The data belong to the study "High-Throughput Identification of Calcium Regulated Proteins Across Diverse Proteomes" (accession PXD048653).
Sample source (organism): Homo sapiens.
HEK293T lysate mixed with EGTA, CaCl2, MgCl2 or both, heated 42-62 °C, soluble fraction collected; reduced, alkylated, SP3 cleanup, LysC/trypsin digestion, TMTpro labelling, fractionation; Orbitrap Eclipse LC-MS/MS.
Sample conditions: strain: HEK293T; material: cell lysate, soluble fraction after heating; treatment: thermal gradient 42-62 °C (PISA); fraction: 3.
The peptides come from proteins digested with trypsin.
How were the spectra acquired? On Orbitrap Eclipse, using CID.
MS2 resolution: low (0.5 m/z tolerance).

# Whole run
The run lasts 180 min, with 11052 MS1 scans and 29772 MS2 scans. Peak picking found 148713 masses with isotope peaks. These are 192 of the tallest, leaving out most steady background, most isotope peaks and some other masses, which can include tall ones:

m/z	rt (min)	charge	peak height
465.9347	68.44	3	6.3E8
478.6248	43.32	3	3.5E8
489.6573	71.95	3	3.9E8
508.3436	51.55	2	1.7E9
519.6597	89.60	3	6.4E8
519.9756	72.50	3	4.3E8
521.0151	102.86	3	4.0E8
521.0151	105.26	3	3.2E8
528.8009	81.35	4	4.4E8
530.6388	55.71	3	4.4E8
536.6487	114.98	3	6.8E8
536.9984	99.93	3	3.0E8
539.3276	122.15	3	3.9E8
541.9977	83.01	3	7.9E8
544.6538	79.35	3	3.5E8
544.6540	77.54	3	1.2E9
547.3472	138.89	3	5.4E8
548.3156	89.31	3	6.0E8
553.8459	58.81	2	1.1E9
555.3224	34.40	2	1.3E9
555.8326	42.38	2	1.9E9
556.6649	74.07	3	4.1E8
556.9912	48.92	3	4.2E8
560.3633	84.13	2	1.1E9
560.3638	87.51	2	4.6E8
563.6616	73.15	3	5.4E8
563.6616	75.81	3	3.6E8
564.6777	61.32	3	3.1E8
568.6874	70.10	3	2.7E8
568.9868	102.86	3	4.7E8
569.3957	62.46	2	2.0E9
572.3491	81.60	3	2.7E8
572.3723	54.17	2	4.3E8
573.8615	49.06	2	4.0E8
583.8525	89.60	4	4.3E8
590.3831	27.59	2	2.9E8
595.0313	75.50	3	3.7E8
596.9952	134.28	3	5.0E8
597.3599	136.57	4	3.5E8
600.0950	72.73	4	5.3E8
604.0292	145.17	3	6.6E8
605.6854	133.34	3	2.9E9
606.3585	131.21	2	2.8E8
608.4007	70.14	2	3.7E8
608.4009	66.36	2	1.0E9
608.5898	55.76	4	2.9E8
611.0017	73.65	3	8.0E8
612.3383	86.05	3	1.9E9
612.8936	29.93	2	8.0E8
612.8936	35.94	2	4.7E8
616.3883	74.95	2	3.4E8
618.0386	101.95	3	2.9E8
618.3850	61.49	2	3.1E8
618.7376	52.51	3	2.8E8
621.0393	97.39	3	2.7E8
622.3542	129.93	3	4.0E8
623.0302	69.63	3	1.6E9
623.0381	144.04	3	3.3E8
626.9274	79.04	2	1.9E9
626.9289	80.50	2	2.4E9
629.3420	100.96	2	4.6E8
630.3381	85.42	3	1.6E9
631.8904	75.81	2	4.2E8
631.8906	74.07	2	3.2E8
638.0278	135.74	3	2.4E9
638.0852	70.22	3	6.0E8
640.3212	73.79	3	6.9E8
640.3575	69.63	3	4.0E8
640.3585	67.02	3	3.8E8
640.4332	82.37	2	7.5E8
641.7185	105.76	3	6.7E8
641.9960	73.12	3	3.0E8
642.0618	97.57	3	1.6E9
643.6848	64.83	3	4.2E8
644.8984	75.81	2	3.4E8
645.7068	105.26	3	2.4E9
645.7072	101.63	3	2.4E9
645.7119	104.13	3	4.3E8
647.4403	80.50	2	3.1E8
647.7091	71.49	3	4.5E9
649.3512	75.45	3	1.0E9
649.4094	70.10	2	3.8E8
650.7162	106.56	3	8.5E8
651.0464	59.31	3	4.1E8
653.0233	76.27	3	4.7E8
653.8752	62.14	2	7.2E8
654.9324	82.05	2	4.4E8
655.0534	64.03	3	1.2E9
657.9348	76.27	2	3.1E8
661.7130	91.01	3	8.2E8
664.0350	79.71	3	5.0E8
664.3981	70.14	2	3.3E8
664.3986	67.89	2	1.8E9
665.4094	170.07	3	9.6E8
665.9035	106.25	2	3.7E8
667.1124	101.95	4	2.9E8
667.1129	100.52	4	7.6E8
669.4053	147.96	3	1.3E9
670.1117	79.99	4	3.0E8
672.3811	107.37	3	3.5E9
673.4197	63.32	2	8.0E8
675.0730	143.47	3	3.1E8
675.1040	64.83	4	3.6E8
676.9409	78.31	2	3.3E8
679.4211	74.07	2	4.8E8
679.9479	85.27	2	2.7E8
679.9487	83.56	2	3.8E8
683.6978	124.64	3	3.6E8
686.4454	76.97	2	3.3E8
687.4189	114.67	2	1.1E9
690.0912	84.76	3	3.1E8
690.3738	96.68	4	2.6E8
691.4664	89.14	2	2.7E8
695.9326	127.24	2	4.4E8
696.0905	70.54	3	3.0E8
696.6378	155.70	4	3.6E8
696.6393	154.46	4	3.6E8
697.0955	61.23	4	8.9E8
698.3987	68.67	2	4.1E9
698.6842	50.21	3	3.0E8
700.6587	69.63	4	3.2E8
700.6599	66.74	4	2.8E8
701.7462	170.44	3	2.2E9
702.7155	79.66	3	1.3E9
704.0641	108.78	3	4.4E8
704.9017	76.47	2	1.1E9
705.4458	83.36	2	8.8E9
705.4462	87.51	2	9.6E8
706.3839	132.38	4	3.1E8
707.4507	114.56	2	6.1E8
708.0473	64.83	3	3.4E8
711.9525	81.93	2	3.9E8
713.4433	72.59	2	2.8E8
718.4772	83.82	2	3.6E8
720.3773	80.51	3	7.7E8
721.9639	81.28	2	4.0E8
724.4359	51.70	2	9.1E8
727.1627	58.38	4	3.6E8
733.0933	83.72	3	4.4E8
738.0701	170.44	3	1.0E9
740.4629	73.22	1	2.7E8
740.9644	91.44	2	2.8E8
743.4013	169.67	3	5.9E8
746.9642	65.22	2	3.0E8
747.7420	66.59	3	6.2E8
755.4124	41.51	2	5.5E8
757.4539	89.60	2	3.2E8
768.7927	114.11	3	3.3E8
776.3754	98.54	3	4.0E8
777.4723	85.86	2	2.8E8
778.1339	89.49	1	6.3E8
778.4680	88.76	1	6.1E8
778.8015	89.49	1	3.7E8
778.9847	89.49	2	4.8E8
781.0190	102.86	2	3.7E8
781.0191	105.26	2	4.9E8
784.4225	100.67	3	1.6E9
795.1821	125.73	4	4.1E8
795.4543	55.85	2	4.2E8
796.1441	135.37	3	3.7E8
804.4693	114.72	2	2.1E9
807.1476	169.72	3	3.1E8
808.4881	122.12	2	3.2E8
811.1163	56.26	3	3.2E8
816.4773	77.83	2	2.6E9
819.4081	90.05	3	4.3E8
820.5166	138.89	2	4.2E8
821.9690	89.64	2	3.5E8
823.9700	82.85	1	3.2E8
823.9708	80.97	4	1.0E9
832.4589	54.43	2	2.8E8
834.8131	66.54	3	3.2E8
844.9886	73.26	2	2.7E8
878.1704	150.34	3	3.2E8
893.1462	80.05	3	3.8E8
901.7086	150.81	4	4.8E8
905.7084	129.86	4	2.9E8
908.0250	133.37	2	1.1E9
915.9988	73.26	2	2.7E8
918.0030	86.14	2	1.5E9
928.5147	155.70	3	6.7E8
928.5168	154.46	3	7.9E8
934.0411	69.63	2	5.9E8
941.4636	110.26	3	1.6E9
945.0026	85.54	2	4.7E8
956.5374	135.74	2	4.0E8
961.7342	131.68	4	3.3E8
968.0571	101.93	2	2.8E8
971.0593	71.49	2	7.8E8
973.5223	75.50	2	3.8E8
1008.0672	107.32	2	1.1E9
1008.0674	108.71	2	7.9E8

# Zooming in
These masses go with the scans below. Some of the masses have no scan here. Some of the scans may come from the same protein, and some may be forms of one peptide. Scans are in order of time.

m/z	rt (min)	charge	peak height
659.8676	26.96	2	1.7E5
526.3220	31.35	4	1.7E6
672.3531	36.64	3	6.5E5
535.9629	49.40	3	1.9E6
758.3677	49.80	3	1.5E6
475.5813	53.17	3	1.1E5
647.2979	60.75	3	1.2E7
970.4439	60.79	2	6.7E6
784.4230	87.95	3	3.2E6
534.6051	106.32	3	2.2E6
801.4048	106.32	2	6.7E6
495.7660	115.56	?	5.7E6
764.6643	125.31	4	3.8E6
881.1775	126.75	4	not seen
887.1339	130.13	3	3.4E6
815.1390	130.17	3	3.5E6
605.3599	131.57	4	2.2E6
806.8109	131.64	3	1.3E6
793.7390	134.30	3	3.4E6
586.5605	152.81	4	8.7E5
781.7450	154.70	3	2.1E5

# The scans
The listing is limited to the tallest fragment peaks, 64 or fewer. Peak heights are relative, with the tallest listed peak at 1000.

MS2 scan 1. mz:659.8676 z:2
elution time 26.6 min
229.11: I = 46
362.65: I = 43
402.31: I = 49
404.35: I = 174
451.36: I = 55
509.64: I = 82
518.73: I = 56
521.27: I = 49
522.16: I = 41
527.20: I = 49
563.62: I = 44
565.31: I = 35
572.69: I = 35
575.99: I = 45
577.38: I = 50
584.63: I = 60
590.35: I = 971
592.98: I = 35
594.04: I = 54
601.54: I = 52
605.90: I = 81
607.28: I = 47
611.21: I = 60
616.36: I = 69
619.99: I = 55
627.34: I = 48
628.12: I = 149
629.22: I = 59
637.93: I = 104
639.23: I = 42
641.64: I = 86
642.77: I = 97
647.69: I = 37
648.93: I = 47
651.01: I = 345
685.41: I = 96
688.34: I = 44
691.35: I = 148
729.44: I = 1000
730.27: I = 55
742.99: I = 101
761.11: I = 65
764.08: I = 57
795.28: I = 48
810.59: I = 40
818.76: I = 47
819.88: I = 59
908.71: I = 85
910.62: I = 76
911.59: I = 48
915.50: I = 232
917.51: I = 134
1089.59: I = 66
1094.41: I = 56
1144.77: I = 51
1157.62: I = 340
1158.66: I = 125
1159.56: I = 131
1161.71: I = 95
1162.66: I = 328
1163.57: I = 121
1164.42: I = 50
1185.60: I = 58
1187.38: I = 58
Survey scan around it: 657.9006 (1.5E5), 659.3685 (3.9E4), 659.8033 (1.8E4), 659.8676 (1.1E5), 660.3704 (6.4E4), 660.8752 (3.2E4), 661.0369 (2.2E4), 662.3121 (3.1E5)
Fragment assignments: y4 at 616.36, y5 +L at 729.44, y6 +W at 915.50, b1 +[TMTpro]-V at 404.35, b2 +W at 590.35, b6 at 1144.77, b3-H2O at 685.41, prec-H2O++ at 651.01, y5 M+1 at 730.27
Best candidate: [TMTpro]-VWLFFM[Oxidation]R (prob. 35%)
Protein: Pre-mRNA-processing-splicing factor 8 (PRPF8, Q6P2Q9), if the peptide is right

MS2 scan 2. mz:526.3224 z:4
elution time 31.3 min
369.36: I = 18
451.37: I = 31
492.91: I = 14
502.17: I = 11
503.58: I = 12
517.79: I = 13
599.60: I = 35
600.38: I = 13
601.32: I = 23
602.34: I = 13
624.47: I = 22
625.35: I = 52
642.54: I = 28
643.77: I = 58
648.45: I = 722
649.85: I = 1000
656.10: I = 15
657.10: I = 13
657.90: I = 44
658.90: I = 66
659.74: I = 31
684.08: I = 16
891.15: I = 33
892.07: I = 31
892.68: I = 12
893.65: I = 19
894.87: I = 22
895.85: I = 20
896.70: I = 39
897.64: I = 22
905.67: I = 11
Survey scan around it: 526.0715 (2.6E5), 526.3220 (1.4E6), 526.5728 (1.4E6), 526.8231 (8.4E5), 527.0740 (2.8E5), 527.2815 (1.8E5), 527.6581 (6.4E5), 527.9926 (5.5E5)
Fragment assignments: b5++ at 599.60
Best candidate: [TMTpro]-K[TMTpro]C[Carbamidomethyl]SVNLANK[TMTpro]R (prob. 70%)
Protein: Isoform 1 of Four and a half LIM domains protein 1 (FHL1, Q13642-1) (or a close relative), if the peptide is right

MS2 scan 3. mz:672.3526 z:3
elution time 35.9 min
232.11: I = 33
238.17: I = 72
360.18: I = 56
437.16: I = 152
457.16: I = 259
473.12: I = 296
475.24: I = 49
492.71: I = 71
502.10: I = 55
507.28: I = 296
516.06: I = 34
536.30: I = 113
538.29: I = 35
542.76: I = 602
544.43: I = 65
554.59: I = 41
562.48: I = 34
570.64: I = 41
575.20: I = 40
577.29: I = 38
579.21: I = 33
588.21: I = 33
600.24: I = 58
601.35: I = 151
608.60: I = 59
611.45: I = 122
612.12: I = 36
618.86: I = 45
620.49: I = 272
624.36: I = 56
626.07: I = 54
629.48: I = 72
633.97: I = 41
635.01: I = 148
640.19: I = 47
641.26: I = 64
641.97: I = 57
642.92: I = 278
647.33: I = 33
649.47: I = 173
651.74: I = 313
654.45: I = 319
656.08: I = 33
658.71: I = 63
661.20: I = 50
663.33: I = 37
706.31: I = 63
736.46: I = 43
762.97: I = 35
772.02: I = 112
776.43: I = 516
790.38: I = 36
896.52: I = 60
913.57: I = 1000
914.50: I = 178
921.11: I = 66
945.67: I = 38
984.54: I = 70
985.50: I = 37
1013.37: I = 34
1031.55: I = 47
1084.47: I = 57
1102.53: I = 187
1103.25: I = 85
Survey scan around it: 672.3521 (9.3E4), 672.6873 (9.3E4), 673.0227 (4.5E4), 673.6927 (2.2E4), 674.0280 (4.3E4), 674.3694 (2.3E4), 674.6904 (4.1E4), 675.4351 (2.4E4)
Fragment assignments: y2 +GR at 232.11, y3 +Q at 360.18, y5 +AL at 544.43, y6 +G at 601.35, y9 +PSQ at 913.57, y9++ at 457.16, y10 +A at 984.54, y10++ at 492.71, y11++ +S at 536.30, y13++ +PA at 620.49, b2 +[TMTpro]-VA at 475.24, b5 +DAD at 776.43, b6++ +P at 437.16, b8 +AS at 1031.55, b9 +A at 1102.53, b13++ at 736.46, b14++ +A at 772.02, b17++ +LQG at 921.11, y13-H2O++ at 611.45, b9-H2O++ at 542.76, b11-H2O++ at 635.01, y4 or b7++ at 473.12, y9 M+1 at 914.50, y10 M+1 at 985.50
Best candidate: [TMTpro]-VADADPASAPSQGALQGR (prob. 99%)
Protein: Ras-related protein Rab-34, isoform NARR (RAB34, P0DI83)

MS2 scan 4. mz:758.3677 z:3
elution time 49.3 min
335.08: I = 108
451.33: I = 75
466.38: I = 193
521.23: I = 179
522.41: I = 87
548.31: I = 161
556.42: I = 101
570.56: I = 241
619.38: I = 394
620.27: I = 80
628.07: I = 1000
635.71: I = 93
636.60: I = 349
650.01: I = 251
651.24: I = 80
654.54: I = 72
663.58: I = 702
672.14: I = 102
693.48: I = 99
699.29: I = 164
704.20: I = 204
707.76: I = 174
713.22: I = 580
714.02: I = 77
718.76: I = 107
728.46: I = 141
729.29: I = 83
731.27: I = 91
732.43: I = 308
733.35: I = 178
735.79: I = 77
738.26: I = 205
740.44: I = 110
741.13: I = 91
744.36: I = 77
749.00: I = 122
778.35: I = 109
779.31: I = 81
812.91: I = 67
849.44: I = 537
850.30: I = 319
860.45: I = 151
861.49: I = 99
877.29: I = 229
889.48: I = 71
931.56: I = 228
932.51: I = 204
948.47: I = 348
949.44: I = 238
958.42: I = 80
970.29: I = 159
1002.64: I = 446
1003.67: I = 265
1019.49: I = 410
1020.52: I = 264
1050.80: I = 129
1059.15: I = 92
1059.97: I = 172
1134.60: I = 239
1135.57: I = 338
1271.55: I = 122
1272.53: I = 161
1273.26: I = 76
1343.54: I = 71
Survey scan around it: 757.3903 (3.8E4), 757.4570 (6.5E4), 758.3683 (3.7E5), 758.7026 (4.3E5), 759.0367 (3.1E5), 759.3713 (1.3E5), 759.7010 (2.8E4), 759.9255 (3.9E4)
Fragment assignments: y2 +C[Carbamidomethyl]R at 335.08, y4 +GQ[Deamidated] at 521.23, y6 +QE at 778.35, y7 +A at 849.44, y8 +V at 948.47, y9 +A at 1019.49, y10 +D at 1134.60, y11 +H at 1271.55, y11++ at 636.60, y12++ +A at 672.14, y13++ +A at 707.76, b2 +[TMTpro]-NE at 548.31, b3 +A at 619.38, b4 +I at 732.43, b5 +Q at 860.45, b6 +A at 931.56, b7 +A at 1002.64, b8++ +H at 570.56, b9++ +D at 628.07, b10++ +A at 663.58, b11++ +V at 713.22, b13++ +AQ at 812.91, b14++ +E at 877.29, b16++ +GQ[Deamidated] at 970.29, b10-H2O++ at 654.54, b3 M+1 at 620.27, b4 M+1 at 733.35, y7 M+1 at 850.30, b5 M+1 at 861.49, y8 M+1 at 949.44, b7 M+1 at 1003.67, y9 M+1 at 1020.52
Best candidate: [TMTpro]-NEAIQAAHDAVAQEGQ[Deamidated]C[Carbamidomethyl]R (prob. 90%) or [TMTpro]-NEAIQAAHDAVAQ[Deamidated]EGQC[Carbamidomethyl]R (prob. 5%)
Same sequence; the site is what is uncertain.
Protein: Ubiquitin carboxyl-terminal hydrolase isozyme L1 (UCHL1, P09936)

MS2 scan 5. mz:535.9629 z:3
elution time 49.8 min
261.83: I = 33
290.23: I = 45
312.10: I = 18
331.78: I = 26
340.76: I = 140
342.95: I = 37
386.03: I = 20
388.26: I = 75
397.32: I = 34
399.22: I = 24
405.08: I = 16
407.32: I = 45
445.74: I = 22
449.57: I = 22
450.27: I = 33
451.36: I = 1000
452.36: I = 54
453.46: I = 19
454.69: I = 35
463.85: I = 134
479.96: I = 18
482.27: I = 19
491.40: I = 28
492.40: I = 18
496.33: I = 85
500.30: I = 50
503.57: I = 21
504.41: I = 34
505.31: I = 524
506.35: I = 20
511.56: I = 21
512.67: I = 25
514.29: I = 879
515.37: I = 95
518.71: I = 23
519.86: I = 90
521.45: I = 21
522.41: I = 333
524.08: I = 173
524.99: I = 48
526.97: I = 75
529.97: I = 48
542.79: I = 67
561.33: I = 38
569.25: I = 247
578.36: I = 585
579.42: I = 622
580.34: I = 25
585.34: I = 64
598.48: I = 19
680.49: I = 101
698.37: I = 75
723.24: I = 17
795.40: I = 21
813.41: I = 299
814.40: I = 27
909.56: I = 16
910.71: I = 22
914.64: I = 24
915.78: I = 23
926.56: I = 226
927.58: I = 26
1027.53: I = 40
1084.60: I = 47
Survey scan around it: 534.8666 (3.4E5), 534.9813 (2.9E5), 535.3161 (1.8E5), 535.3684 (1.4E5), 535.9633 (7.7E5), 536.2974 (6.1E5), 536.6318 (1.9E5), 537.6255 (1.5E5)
Fragment assignments: y1 +K[TMTpro] at 451.36, y2 +A at 522.41, y2++ at 261.83, y3 +G at 579.42, y3++ at 290.23, y4 +T at 680.49, y5++ +L at 397.32, y7++ +LD at 511.56, b3 +[Acetyl]-AER at 399.22, b5 +GE at 585.34, b6 +L at 698.37, b7 +D at 813.41, b7++ at 407.32, b8 +L at 926.56, b8++ at 463.85, b9 +T at 1027.53, b9++ at 514.29, b10 +G at 1084.60, b10++ at 542.79, b11++ +A at 578.36, y2-H2O at 504.41, b7-H2O at 795.40, b11-H2O++ at 569.25, y4++ or b6-H2O++ at 340.76, b9-H2O++ or y2-NH3 at 505.31, y1 M+1 at 452.36, y3 M+1 at 580.34, b7 M+1 at 814.40, b8 M+1 at 927.58
Best candidate: [Acetyl]-AERGELDLTGAK[TMTpro] (prob. 99%)
Protein: General transcription factor IIF subunit 2 (GTF2F2, P13984)

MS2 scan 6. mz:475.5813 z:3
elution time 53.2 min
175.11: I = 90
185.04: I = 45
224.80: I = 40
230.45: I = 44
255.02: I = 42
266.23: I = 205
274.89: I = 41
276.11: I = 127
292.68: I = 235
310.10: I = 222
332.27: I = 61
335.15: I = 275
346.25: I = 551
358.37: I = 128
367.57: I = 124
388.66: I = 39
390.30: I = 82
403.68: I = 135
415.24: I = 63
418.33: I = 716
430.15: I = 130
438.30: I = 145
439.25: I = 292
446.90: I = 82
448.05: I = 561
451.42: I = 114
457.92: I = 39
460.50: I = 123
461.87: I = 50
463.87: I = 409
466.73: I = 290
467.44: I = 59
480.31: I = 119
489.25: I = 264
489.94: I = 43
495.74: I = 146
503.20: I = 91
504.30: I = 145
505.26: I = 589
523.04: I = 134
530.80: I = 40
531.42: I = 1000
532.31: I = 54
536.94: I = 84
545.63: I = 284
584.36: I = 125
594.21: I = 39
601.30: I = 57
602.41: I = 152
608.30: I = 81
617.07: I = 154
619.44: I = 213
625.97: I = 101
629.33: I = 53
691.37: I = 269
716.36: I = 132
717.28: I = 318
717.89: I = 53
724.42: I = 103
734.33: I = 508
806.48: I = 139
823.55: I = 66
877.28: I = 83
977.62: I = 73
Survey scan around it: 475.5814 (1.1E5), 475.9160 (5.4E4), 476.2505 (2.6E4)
Fragment assignments: y1 +R at 175.11, y2 +C[Carbamidomethyl] at 335.15, y3++ +L at 224.80, y4 +G at 505.26, y5 +N at 619.44, y5++ at 310.10, y6 +D at 734.33, y6++ at 367.57, y8++ +LC[Carbamidomethyl] at 504.30, b1 +[TMTpro]-L at 418.33, b2 +L at 531.42, b3 +C[Carbamidomethyl] at 691.37, b3++ at 346.25, b4 +D at 806.48, b4++ at 403.68, b6 +NG at 977.62, b6++ at 489.25, b8++ +LC[Carbamidomethyl] at 625.97, y6-H2O at 716.36, y6-NH3 at 717.28, b6-H2O++ at 480.31, b7-H2O++ at 536.94, a1 at 390.30, y7++ or y3 at 448.05, b2 M+1 at 532.31
Best candidate: [TMTpro]-LLC[Carbamidomethyl]DNGLC[Carbamidomethyl]R (prob. 99%)
Protein: Fibrillin-2 (FBN2, P35556)

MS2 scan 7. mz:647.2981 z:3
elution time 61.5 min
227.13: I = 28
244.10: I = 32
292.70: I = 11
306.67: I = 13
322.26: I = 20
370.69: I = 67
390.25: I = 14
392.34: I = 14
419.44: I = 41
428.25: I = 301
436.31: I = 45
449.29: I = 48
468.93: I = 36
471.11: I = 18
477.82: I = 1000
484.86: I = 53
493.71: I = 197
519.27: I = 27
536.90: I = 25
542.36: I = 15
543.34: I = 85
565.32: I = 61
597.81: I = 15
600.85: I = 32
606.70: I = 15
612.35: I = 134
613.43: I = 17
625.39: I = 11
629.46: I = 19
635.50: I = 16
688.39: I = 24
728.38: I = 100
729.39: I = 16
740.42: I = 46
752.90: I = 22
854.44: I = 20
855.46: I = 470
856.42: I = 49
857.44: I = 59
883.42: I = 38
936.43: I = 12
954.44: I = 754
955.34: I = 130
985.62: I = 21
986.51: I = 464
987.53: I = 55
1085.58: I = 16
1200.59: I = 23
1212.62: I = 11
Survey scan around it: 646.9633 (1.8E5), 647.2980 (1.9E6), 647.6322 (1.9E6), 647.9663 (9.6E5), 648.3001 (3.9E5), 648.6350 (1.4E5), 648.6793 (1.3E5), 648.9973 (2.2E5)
Fragment assignments: y2 +FR at 322.26, y3 +N at 436.31, y4 +E at 565.32, y5 +Y at 728.38, y6 +E at 857.44, y7 +P at 954.44, y7++ at 477.82, y8 +M at 1085.58, y8++ at 543.34, y9 +D at 1200.59, y9++ at 600.85, b1 +[TMTpro]-S at 392.34, b2 +G at 449.29, b3 +Y at 612.35, b4 +Q at 740.42, b4++ at 370.69, b5 +D at 855.46, b5++ at 428.25, b6 +M at 986.51, b6++ at 493.71, b8 +PE at 1212.62, b9++ +Y at 688.39, b10++ +E at 752.90, b12++ +NF at 883.42, y7-H2O++ at 468.93, b6-H2O++ at 484.86, b3 M+1 at 613.43, y5 M+1 at 729.39, b5 M+1 at 856.42, y7 M+1 at 955.34, b6 M+1 at 987.53
Best candidate: [TMTpro]-SGYQDMPEYENFR (prob. 99%)
Protein: Protein transport protein Sec23A (SEC23A, Q15436)

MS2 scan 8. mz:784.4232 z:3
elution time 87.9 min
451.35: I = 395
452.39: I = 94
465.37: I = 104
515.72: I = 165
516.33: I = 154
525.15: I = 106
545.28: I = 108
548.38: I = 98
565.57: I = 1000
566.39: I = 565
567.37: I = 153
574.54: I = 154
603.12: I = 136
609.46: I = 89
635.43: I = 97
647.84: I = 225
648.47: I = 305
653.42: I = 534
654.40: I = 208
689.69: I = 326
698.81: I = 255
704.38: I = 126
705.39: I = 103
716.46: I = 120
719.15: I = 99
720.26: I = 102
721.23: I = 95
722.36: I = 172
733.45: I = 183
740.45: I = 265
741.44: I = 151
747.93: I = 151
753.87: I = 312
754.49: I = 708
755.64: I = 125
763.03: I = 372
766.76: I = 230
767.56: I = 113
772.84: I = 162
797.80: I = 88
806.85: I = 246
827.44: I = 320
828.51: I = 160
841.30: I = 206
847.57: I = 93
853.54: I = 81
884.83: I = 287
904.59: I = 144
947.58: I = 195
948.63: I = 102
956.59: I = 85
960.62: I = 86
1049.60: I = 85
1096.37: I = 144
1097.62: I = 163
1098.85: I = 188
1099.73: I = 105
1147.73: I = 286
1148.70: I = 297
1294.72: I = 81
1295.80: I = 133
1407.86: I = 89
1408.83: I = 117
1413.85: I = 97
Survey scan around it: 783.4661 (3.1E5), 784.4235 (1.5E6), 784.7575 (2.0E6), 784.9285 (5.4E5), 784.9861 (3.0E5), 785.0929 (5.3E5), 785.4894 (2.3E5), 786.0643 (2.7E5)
Fragment assignments: y1 +K[TMTpro] at 451.35, y2 +D at 566.39, y3 +S at 653.42, y4 +S at 740.45, y5 +S at 827.44, y6 +E at 956.59, y8++ +FT at 603.12, b3 +[TMTpro]-SVG at 548.38, b5 +GQ at 733.45, b7 +TL at 947.58, b8++ +T at 525.15, b9 +V at 1147.73, b9++ at 574.54, b10 +F at 1294.72, b10++ at 647.84, b12++ +TE at 763.03, y3-H2O at 635.43, b5-NH3 at 716.46, b9-H2O++ at 565.57, b11-H2O++ at 689.69, b12-H2O++ at 753.87, y1 M+1 at 452.39, y2 M+1 at 567.37, y3 M+1 at 654.40, y4 M+1 at 741.44, y5 M+1 at 828.51, b7 M+1 at 948.63
Best candidate: [TMTpro]-SVGGQTLTVFTESSSDK[TMTpro] (prob. 99%)
Protein: General transcription factor IIF subunit 2 (GTF2F2, P13984)

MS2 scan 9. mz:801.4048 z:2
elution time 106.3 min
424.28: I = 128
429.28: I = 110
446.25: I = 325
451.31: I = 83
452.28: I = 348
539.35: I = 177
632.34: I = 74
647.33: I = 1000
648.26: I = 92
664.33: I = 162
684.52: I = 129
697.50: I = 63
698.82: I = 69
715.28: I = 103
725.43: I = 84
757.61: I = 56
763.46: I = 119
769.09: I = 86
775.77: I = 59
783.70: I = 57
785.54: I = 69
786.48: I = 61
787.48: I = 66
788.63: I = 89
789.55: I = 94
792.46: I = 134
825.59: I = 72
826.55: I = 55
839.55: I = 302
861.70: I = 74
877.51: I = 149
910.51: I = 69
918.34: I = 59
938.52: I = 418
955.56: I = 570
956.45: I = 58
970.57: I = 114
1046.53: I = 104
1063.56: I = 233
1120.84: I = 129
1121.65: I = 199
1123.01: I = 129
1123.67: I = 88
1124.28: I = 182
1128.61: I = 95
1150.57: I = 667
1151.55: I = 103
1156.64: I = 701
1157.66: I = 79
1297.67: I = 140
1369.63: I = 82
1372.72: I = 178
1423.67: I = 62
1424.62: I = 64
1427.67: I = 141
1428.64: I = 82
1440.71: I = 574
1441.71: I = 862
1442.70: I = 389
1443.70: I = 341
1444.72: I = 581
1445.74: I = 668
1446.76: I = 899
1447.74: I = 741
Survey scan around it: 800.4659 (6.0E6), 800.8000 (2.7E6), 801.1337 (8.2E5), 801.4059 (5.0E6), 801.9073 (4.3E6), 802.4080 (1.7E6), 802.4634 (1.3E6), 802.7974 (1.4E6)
Fragment assignments: y4 at 446.25, y5 +W[Dioxidation] at 664.33, y6 +V at 763.46, y7 +N at 877.51, y8 +W at 1063.56, y9 +S at 1150.57, b1 +[TMTpro]-F at 452.28, b2 +S at 539.35, b3 +W at 725.43, b4 +N at 839.55, b5 +V at 938.52, b6 +W[Dioxidation] at 1156.64, b9 +PSS at 1427.67, y4-NH3 at 429.28, y5-NH3 at 647.33, y8-NH3 at 1046.53, a1 at 424.28, a3 at 697.50, a5 at 910.51, a6 at 1128.61, prec-H2O++ at 792.46, y5-NH3 M+1 at 648.26, y9 M+1 at 1151.55, b6 M+1 at 1157.66, b9 M+1 at 1428.64
Best candidate: [TMTpro]-FSWNVW[Dioxidation]PSSR (prob. 90%)
Protein: Protein transport protein Sec23A (SEC23A, Q15436) (or a close relative)

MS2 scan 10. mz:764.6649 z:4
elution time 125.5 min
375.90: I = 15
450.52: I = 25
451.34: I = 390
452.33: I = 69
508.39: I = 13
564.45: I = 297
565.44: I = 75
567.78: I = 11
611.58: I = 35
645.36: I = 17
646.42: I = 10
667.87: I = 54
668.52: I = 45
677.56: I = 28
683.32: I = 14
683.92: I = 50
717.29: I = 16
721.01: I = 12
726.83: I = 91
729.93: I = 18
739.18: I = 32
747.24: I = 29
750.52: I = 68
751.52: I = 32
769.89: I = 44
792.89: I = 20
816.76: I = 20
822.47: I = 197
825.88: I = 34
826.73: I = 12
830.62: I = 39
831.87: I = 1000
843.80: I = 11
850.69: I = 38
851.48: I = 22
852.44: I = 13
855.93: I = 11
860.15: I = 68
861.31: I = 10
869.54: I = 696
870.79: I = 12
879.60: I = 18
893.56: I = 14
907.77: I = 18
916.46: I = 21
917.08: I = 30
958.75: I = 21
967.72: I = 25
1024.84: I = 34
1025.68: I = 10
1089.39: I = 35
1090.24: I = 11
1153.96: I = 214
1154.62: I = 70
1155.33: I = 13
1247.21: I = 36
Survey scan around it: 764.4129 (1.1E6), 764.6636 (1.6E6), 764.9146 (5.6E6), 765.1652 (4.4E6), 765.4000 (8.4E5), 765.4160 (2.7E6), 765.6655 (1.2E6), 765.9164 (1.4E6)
Fragment assignments: y1 +K[TMTpro] at 451.34, y2 +I at 564.45, y3 +W at 750.52, b9++ at 667.87, b12++ +WPT at 860.15, b13++ +L at 916.46, b15++ +TD at 1024.84, b16++ +E at 1089.39, b16+++ at 726.83, b17++ +E at 1153.96, b18+++ +W at 831.87, b19+++ +I at 869.54, a5 at 822.47, y1 M+1 at 452.33, y2 M+1 at 565.44, y3 M+1 at 751.52
Best candidate: [TMTpro]-TTITEPHHIWPTLTDEEWIK[TMTpro] (prob. 99%)
Protein: Pre-mRNA-processing-splicing factor 8 (PRPF8, Q6P2Q9)

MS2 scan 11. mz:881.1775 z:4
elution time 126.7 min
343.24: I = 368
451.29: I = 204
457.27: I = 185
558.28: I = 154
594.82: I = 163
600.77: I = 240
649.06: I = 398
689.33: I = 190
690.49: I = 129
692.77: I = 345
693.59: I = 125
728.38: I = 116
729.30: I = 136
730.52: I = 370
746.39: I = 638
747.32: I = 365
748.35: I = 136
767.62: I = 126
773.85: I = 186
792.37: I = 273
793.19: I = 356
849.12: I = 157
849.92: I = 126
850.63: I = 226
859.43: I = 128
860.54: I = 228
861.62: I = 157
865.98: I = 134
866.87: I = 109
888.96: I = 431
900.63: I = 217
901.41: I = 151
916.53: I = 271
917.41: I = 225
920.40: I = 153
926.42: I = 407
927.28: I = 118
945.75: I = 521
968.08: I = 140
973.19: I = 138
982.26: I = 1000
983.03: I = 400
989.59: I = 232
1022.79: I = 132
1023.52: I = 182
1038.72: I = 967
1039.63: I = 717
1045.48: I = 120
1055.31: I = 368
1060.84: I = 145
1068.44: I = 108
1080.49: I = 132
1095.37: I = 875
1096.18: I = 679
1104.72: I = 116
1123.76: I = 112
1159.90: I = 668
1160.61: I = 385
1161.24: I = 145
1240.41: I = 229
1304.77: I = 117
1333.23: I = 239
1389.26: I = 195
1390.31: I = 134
Fragment assignments: y3 +PNL at 343.24, y4 +N at 457.27, y5 +T at 558.28, y6 +M at 689.33, y7 +G at 746.39, y8 +I at 859.43, y9 +G at 916.53, b7 at 1080.49, b9++ +AK[TMTpro] at 792.37, b11++ +DT at 900.63, b12++ +Y at 982.26, b13++ +I at 1038.72, b14++ +I at 1095.37, b15++ +E at 1159.90, y7-H2O at 728.38, y7-NH3 at 729.30, y7 M+1 at 747.32
Best candidate: [TMTpro]-SEDEEDAAK[TMTpro]DTYIIEC[Carbamidomethyl]QGIGMTNPNL (prob. 99%)
Protein: RNA 3'-terminal phosphate cyclase (RTCA, O00442)

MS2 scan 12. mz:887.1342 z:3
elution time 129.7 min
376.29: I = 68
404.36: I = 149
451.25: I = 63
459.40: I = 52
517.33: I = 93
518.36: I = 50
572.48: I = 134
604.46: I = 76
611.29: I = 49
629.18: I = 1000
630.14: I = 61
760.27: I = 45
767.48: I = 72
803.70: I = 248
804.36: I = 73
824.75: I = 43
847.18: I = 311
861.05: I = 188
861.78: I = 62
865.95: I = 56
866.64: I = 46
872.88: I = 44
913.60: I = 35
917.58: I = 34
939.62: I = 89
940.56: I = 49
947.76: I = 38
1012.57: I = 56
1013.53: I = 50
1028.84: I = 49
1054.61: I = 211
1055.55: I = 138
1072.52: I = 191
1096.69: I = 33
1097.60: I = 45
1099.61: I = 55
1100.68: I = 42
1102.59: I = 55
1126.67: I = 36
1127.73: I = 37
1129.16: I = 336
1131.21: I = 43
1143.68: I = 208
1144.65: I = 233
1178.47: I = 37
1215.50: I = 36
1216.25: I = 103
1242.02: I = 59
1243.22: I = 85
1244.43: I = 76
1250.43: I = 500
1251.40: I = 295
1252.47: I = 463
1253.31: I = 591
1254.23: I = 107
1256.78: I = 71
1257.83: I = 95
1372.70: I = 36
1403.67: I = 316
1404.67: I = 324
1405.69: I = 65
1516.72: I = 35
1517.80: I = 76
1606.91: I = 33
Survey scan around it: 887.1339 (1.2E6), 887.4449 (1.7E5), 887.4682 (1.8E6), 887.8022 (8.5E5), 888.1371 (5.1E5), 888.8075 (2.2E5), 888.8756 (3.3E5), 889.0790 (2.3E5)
Fragment assignments: y4 at 917.58, y4++ at 459.40, y6 +PE at 1143.68, y6++ at 572.48, y7 +L at 1256.78, y7++ at 629.18, y10++ +YAD at 803.70, y11++ +D at 861.05, b1 +[TMTpro]-V at 404.36, b2 +I at 517.33, b3 +S at 604.46, b4 +Y at 767.48, b6 +GD at 939.62, b7 +D at 1054.61, b10 +YAD at 1403.67, b11 +L at 1516.72, b16++ at 1243.22, y6-NH3 at 1126.67, a1 at 376.29, b6 M+1 at 940.56, b7 M+1 at 1055.55, b10 M+1 at 1404.67
Best candidate: [TMTpro]-VISYGDDYADLPEYFK[TMTpro]R (prob. 99%)
Protein: Protein FAM118B (FAM118B, Q9BPY3)

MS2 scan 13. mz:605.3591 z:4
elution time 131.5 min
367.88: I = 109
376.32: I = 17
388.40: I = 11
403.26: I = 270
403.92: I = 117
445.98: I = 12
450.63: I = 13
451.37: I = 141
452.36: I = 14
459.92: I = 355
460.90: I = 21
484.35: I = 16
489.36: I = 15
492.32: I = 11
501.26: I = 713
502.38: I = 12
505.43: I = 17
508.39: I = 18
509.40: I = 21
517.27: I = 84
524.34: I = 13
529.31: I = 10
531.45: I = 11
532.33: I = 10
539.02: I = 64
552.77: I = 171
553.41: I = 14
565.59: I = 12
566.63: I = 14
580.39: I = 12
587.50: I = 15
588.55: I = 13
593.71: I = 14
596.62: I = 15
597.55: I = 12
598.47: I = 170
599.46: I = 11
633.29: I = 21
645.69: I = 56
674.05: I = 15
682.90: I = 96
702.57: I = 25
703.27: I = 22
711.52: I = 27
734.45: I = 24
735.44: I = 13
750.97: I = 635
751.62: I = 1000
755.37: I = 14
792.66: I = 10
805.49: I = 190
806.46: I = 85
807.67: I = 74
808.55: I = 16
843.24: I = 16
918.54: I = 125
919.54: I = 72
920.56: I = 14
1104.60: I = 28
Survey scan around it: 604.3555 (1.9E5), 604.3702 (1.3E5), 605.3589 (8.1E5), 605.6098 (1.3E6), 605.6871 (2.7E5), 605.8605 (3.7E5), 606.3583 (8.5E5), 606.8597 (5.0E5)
Fragment assignments: y8++ at 645.69, y10++ +GG at 702.57, y11++ +P at 750.97, y11+++ at 501.26, y12+++ +I at 539.02, b4 at 734.45, b4++ at 367.88, b5 +A at 805.49, b5++ at 403.26, b6 +I at 918.54, b6++ at 459.92, b4 M+1 at 735.44, b5 M+1 at 806.46, b6 M+1 at 919.54
Best candidate: [TMTpro]-ALNMAIPGGPK[TMTpro]FEPLVR (prob. 99%)
Protein: Pre-mRNA-processing-splicing factor 8 (PRPF8, Q6P2Q9)

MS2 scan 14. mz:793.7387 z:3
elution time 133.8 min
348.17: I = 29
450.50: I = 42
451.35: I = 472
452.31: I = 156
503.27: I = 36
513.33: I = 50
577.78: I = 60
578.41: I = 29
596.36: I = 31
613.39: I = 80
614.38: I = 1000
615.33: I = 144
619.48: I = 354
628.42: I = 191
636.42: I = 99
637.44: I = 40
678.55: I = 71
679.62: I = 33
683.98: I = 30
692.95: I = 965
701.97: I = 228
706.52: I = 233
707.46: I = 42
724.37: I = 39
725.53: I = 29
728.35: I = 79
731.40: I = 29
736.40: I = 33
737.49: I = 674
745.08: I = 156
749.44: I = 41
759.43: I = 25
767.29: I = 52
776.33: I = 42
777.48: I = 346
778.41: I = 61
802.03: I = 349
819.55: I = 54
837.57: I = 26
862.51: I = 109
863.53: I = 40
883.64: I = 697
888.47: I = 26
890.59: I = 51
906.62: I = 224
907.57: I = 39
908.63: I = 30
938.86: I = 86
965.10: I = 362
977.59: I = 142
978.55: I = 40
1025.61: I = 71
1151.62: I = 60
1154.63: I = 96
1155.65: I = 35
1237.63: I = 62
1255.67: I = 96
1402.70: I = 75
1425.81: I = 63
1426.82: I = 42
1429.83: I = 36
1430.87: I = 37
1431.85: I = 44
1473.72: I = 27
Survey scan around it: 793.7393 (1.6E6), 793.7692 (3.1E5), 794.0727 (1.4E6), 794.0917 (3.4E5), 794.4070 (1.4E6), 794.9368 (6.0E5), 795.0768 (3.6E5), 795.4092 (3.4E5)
Fragment assignments: y1 +K[TMTpro] at 451.35, y2 +Y at 614.38, y3 +Y at 777.48, y4 +E at 906.62, y5 +A at 977.59, y7++ +TF at 613.39, b3 +[TMTpro]-FPS at 636.42, b5 +PE at 862.51, b6 +Y at 1025.61, b7 +E at 1154.63, b7++ at 577.78, b8 +T at 1255.67, b8++ at 628.42, b9 +F at 1402.70, b9++ at 701.97, b10 +A at 1473.72, b10++ at 737.49, b11++ +E at 802.03, b12++ +Y at 883.64, y4-H2O at 888.47, b8-H2O at 1237.63, b8-H2O++ at 619.48, b9-H2O++ at 692.95, y2 M+1 at 615.33, b3 M+1 at 637.44, y3 M+1 at 778.41, y4 M+1 at 907.57, y5 M+1 at 978.55, b7 M+1 at 1155.65
Best candidate: [TMTpro]-FPSPEYETFAEYYK[TMTpro] (prob. 99%)
Protein: Endoribonuclease Dicer (DICER1, Q9UPY3)

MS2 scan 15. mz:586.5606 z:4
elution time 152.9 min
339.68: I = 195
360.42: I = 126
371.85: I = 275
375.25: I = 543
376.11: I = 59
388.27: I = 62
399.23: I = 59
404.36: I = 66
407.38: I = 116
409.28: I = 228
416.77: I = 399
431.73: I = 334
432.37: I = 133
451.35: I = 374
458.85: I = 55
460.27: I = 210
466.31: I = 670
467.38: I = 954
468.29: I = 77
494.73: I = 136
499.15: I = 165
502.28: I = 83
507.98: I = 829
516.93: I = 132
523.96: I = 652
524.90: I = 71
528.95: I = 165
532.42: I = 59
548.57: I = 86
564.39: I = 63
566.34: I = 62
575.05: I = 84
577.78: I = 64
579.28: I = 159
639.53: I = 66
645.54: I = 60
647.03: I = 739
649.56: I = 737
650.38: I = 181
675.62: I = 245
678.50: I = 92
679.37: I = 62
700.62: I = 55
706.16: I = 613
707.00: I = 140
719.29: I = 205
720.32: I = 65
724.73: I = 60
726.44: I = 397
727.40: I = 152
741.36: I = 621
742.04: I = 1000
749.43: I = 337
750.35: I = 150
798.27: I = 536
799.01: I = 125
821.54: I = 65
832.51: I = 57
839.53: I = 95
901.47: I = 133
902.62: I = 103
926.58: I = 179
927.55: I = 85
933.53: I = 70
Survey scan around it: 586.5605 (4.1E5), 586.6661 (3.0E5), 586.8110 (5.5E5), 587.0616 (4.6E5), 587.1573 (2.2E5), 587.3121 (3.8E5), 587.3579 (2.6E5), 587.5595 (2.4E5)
Fragment assignments: y4 at 502.28, y6 +SH at 726.44, y7++ +A at 399.23, y9++ +C[Carbamidomethyl]V at 528.95, y11++ +LQ at 649.56, y12++ +L at 706.16, y13++ +A at 741.36, y13+++ at 494.73, y14++ +L at 798.27, b1 +[TMTpro]-V at 404.36, b2 +C[Carbamidomethyl] at 564.39, b3 +N at 678.50, b4 +A at 749.43, b6 +LA at 933.53, y3-NH3 at 388.27, y6 M+1 at 727.40, b4 M+1 at 750.35
Best candidate: [TMTpro]-VC[Carbamidomethyl]NALALLQC[Carbamidomethyl]VASHPETR (prob. 99%)
Protein: CCR4-NOT transcription complex subunit 9 (CNOT9, Q92600)

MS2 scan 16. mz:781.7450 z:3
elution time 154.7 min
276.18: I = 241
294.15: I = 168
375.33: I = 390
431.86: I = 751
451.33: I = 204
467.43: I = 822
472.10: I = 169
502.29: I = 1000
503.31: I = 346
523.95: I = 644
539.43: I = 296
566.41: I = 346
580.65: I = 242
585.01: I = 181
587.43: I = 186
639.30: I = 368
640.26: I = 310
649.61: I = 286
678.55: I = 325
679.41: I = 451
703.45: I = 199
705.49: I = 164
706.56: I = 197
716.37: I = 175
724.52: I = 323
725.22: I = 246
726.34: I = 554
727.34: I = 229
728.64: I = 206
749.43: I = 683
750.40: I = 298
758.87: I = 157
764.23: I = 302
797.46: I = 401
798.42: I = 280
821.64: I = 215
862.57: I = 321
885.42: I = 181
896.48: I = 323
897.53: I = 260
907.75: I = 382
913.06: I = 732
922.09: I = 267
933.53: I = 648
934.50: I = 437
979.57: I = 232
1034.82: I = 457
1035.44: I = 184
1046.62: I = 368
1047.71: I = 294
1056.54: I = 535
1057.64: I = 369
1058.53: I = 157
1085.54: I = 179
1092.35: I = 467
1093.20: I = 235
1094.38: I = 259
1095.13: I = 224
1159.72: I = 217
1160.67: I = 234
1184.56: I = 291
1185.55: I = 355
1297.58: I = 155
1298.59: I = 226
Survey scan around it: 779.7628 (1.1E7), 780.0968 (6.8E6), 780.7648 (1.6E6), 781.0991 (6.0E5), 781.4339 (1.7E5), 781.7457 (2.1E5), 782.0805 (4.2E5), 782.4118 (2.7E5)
The same neutral mass as scan 15, at another charge, but 2 min later. The peaks in common include that scan's b4, b6, y4, y6 and y11++.
Fragment assignments: y2 +TR at 276.18, y4 +PE at 502.29, y5 +H at 639.30, y6 +S at 726.34, y7 +A at 797.46, y8 +V at 896.48, y9 +C[Carbamidomethyl] at 1056.54, y10 +Q at 1184.56, y11 +L at 1297.58, y11++ at 649.61, b4 at 749.43, b5 +L at 862.57, b6 +A at 933.53, b7 +L at 1046.62, b8 +L at 1159.72, b10++ +QC[Carbamidomethyl] at 724.52, b16++ at 1034.82, b17++ +T at 1085.54, y4 M+1 at 503.31, y6 M+1 at 727.34, b4 M+1 at 750.40, b6 M+1 at 934.50, b7 M+1 at 1047.71, y9 M+1 at 1057.64
Best candidate: [TMTpro]-VC[Carbamidomethyl]NALALLQC[Carbamidomethyl]VASHPETR (prob. 99%)
Protein: CCR4-NOT transcription complex subunit 9 (CNOT9, Q92600)

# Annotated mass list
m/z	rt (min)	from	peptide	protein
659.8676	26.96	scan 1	[TMTpro]-VWLFFM[Oxidation]R (only a guess)	PRPF8, if the peptide is right
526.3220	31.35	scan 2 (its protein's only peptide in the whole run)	[TMTpro]-K[TMTpro]C[Carbamidomethyl]SVNLANK[TMTpro]R (uncertain)	FHL1 (or a close relative), if the peptide is right (rests on one peptide)
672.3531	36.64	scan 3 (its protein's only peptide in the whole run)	[TMTpro]-VADADPASAPSQGALQGR	RAB34 (rests on one peptide)
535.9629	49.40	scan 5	[Acetyl]-AERGELDLTGAK[TMTpro]	GTF2F2
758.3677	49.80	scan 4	[TMTpro]-NEAIQAAHDAVAQEGQ[Deamidated]C[Carbamidomethyl]R (site uncertain)	UCHL1
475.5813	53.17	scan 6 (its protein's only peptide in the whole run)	[TMTpro]-LLC[Carbamidomethyl]DNGLC[Carbamidomethyl]R	FBN2 (rests on one peptide)
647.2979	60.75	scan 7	[TMTpro]-SGYQDMPEYENFR	SEC23A
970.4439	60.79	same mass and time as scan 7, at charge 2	[TMTpro]-SGYQDMPEYENFR	SEC23A
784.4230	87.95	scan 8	[TMTpro]-SVGGQTLTVFTESSSDK[TMTpro]	GTF2F2
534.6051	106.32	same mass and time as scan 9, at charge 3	[TMTpro]-FSWNVW[Dioxidation]PSSR	SEC23A (or a close relative)
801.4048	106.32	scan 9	[TMTpro]-FSWNVW[Dioxidation]PSSR	SEC23A (or a close relative)
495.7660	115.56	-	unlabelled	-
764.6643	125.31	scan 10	[TMTpro]-TTITEPHHIWPTLTDEEWIK[TMTpro]	PRPF8
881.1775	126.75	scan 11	[TMTpro]-SEDEEDAAK[TMTpro]DTYIIEC[Carbamidomethyl]QGIGMTNPNL	RTCA
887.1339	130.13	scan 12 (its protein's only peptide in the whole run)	[TMTpro]-VISYGDDYADLPEYFK[TMTpro]R	FAM118B (rests on one peptide)
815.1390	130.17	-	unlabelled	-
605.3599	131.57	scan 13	[TMTpro]-ALNMAIPGGPK[TMTpro]FEPLVR	PRPF8
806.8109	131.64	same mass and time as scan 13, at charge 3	[TMTpro]-ALNMAIPGGPK[TMTpro]FEPLVR	PRPF8
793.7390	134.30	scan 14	[TMTpro]-FPSPEYETFAEYYK[TMTpro]	DICER1
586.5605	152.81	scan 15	[TMTpro]-VC[Carbamidomethyl]NALALLQC[Carbamidomethyl]VASHPETR	CNOT9
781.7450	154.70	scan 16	[TMTpro]-VC[Carbamidomethyl]NALALLQC[Carbamidomethyl]VASHPETR	CNOT9

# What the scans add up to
- Scans 5 and 8: 2 peptides of General transcription factor IIF subunit 2 (GTF2F2, P13984). These scans cover residues 2-13 and 87-103 of its 249 residues.
- Scans 7 and 9: 2 peptides of Protein transport protein Sec23A (SEC23A, Q15436). These scans cover residues 19-28 and 670-682 of its 765 residues. 1 of the peptides could also come from a close relative.
- Scans 10 and 13: 2 peptides of Pre-mRNA-processing-splicing factor 8 (PRPF8, Q6P2Q9). These scans cover residues 268-284 and 1959-1978 of its 2335 residues. Scan 1 may belong here too.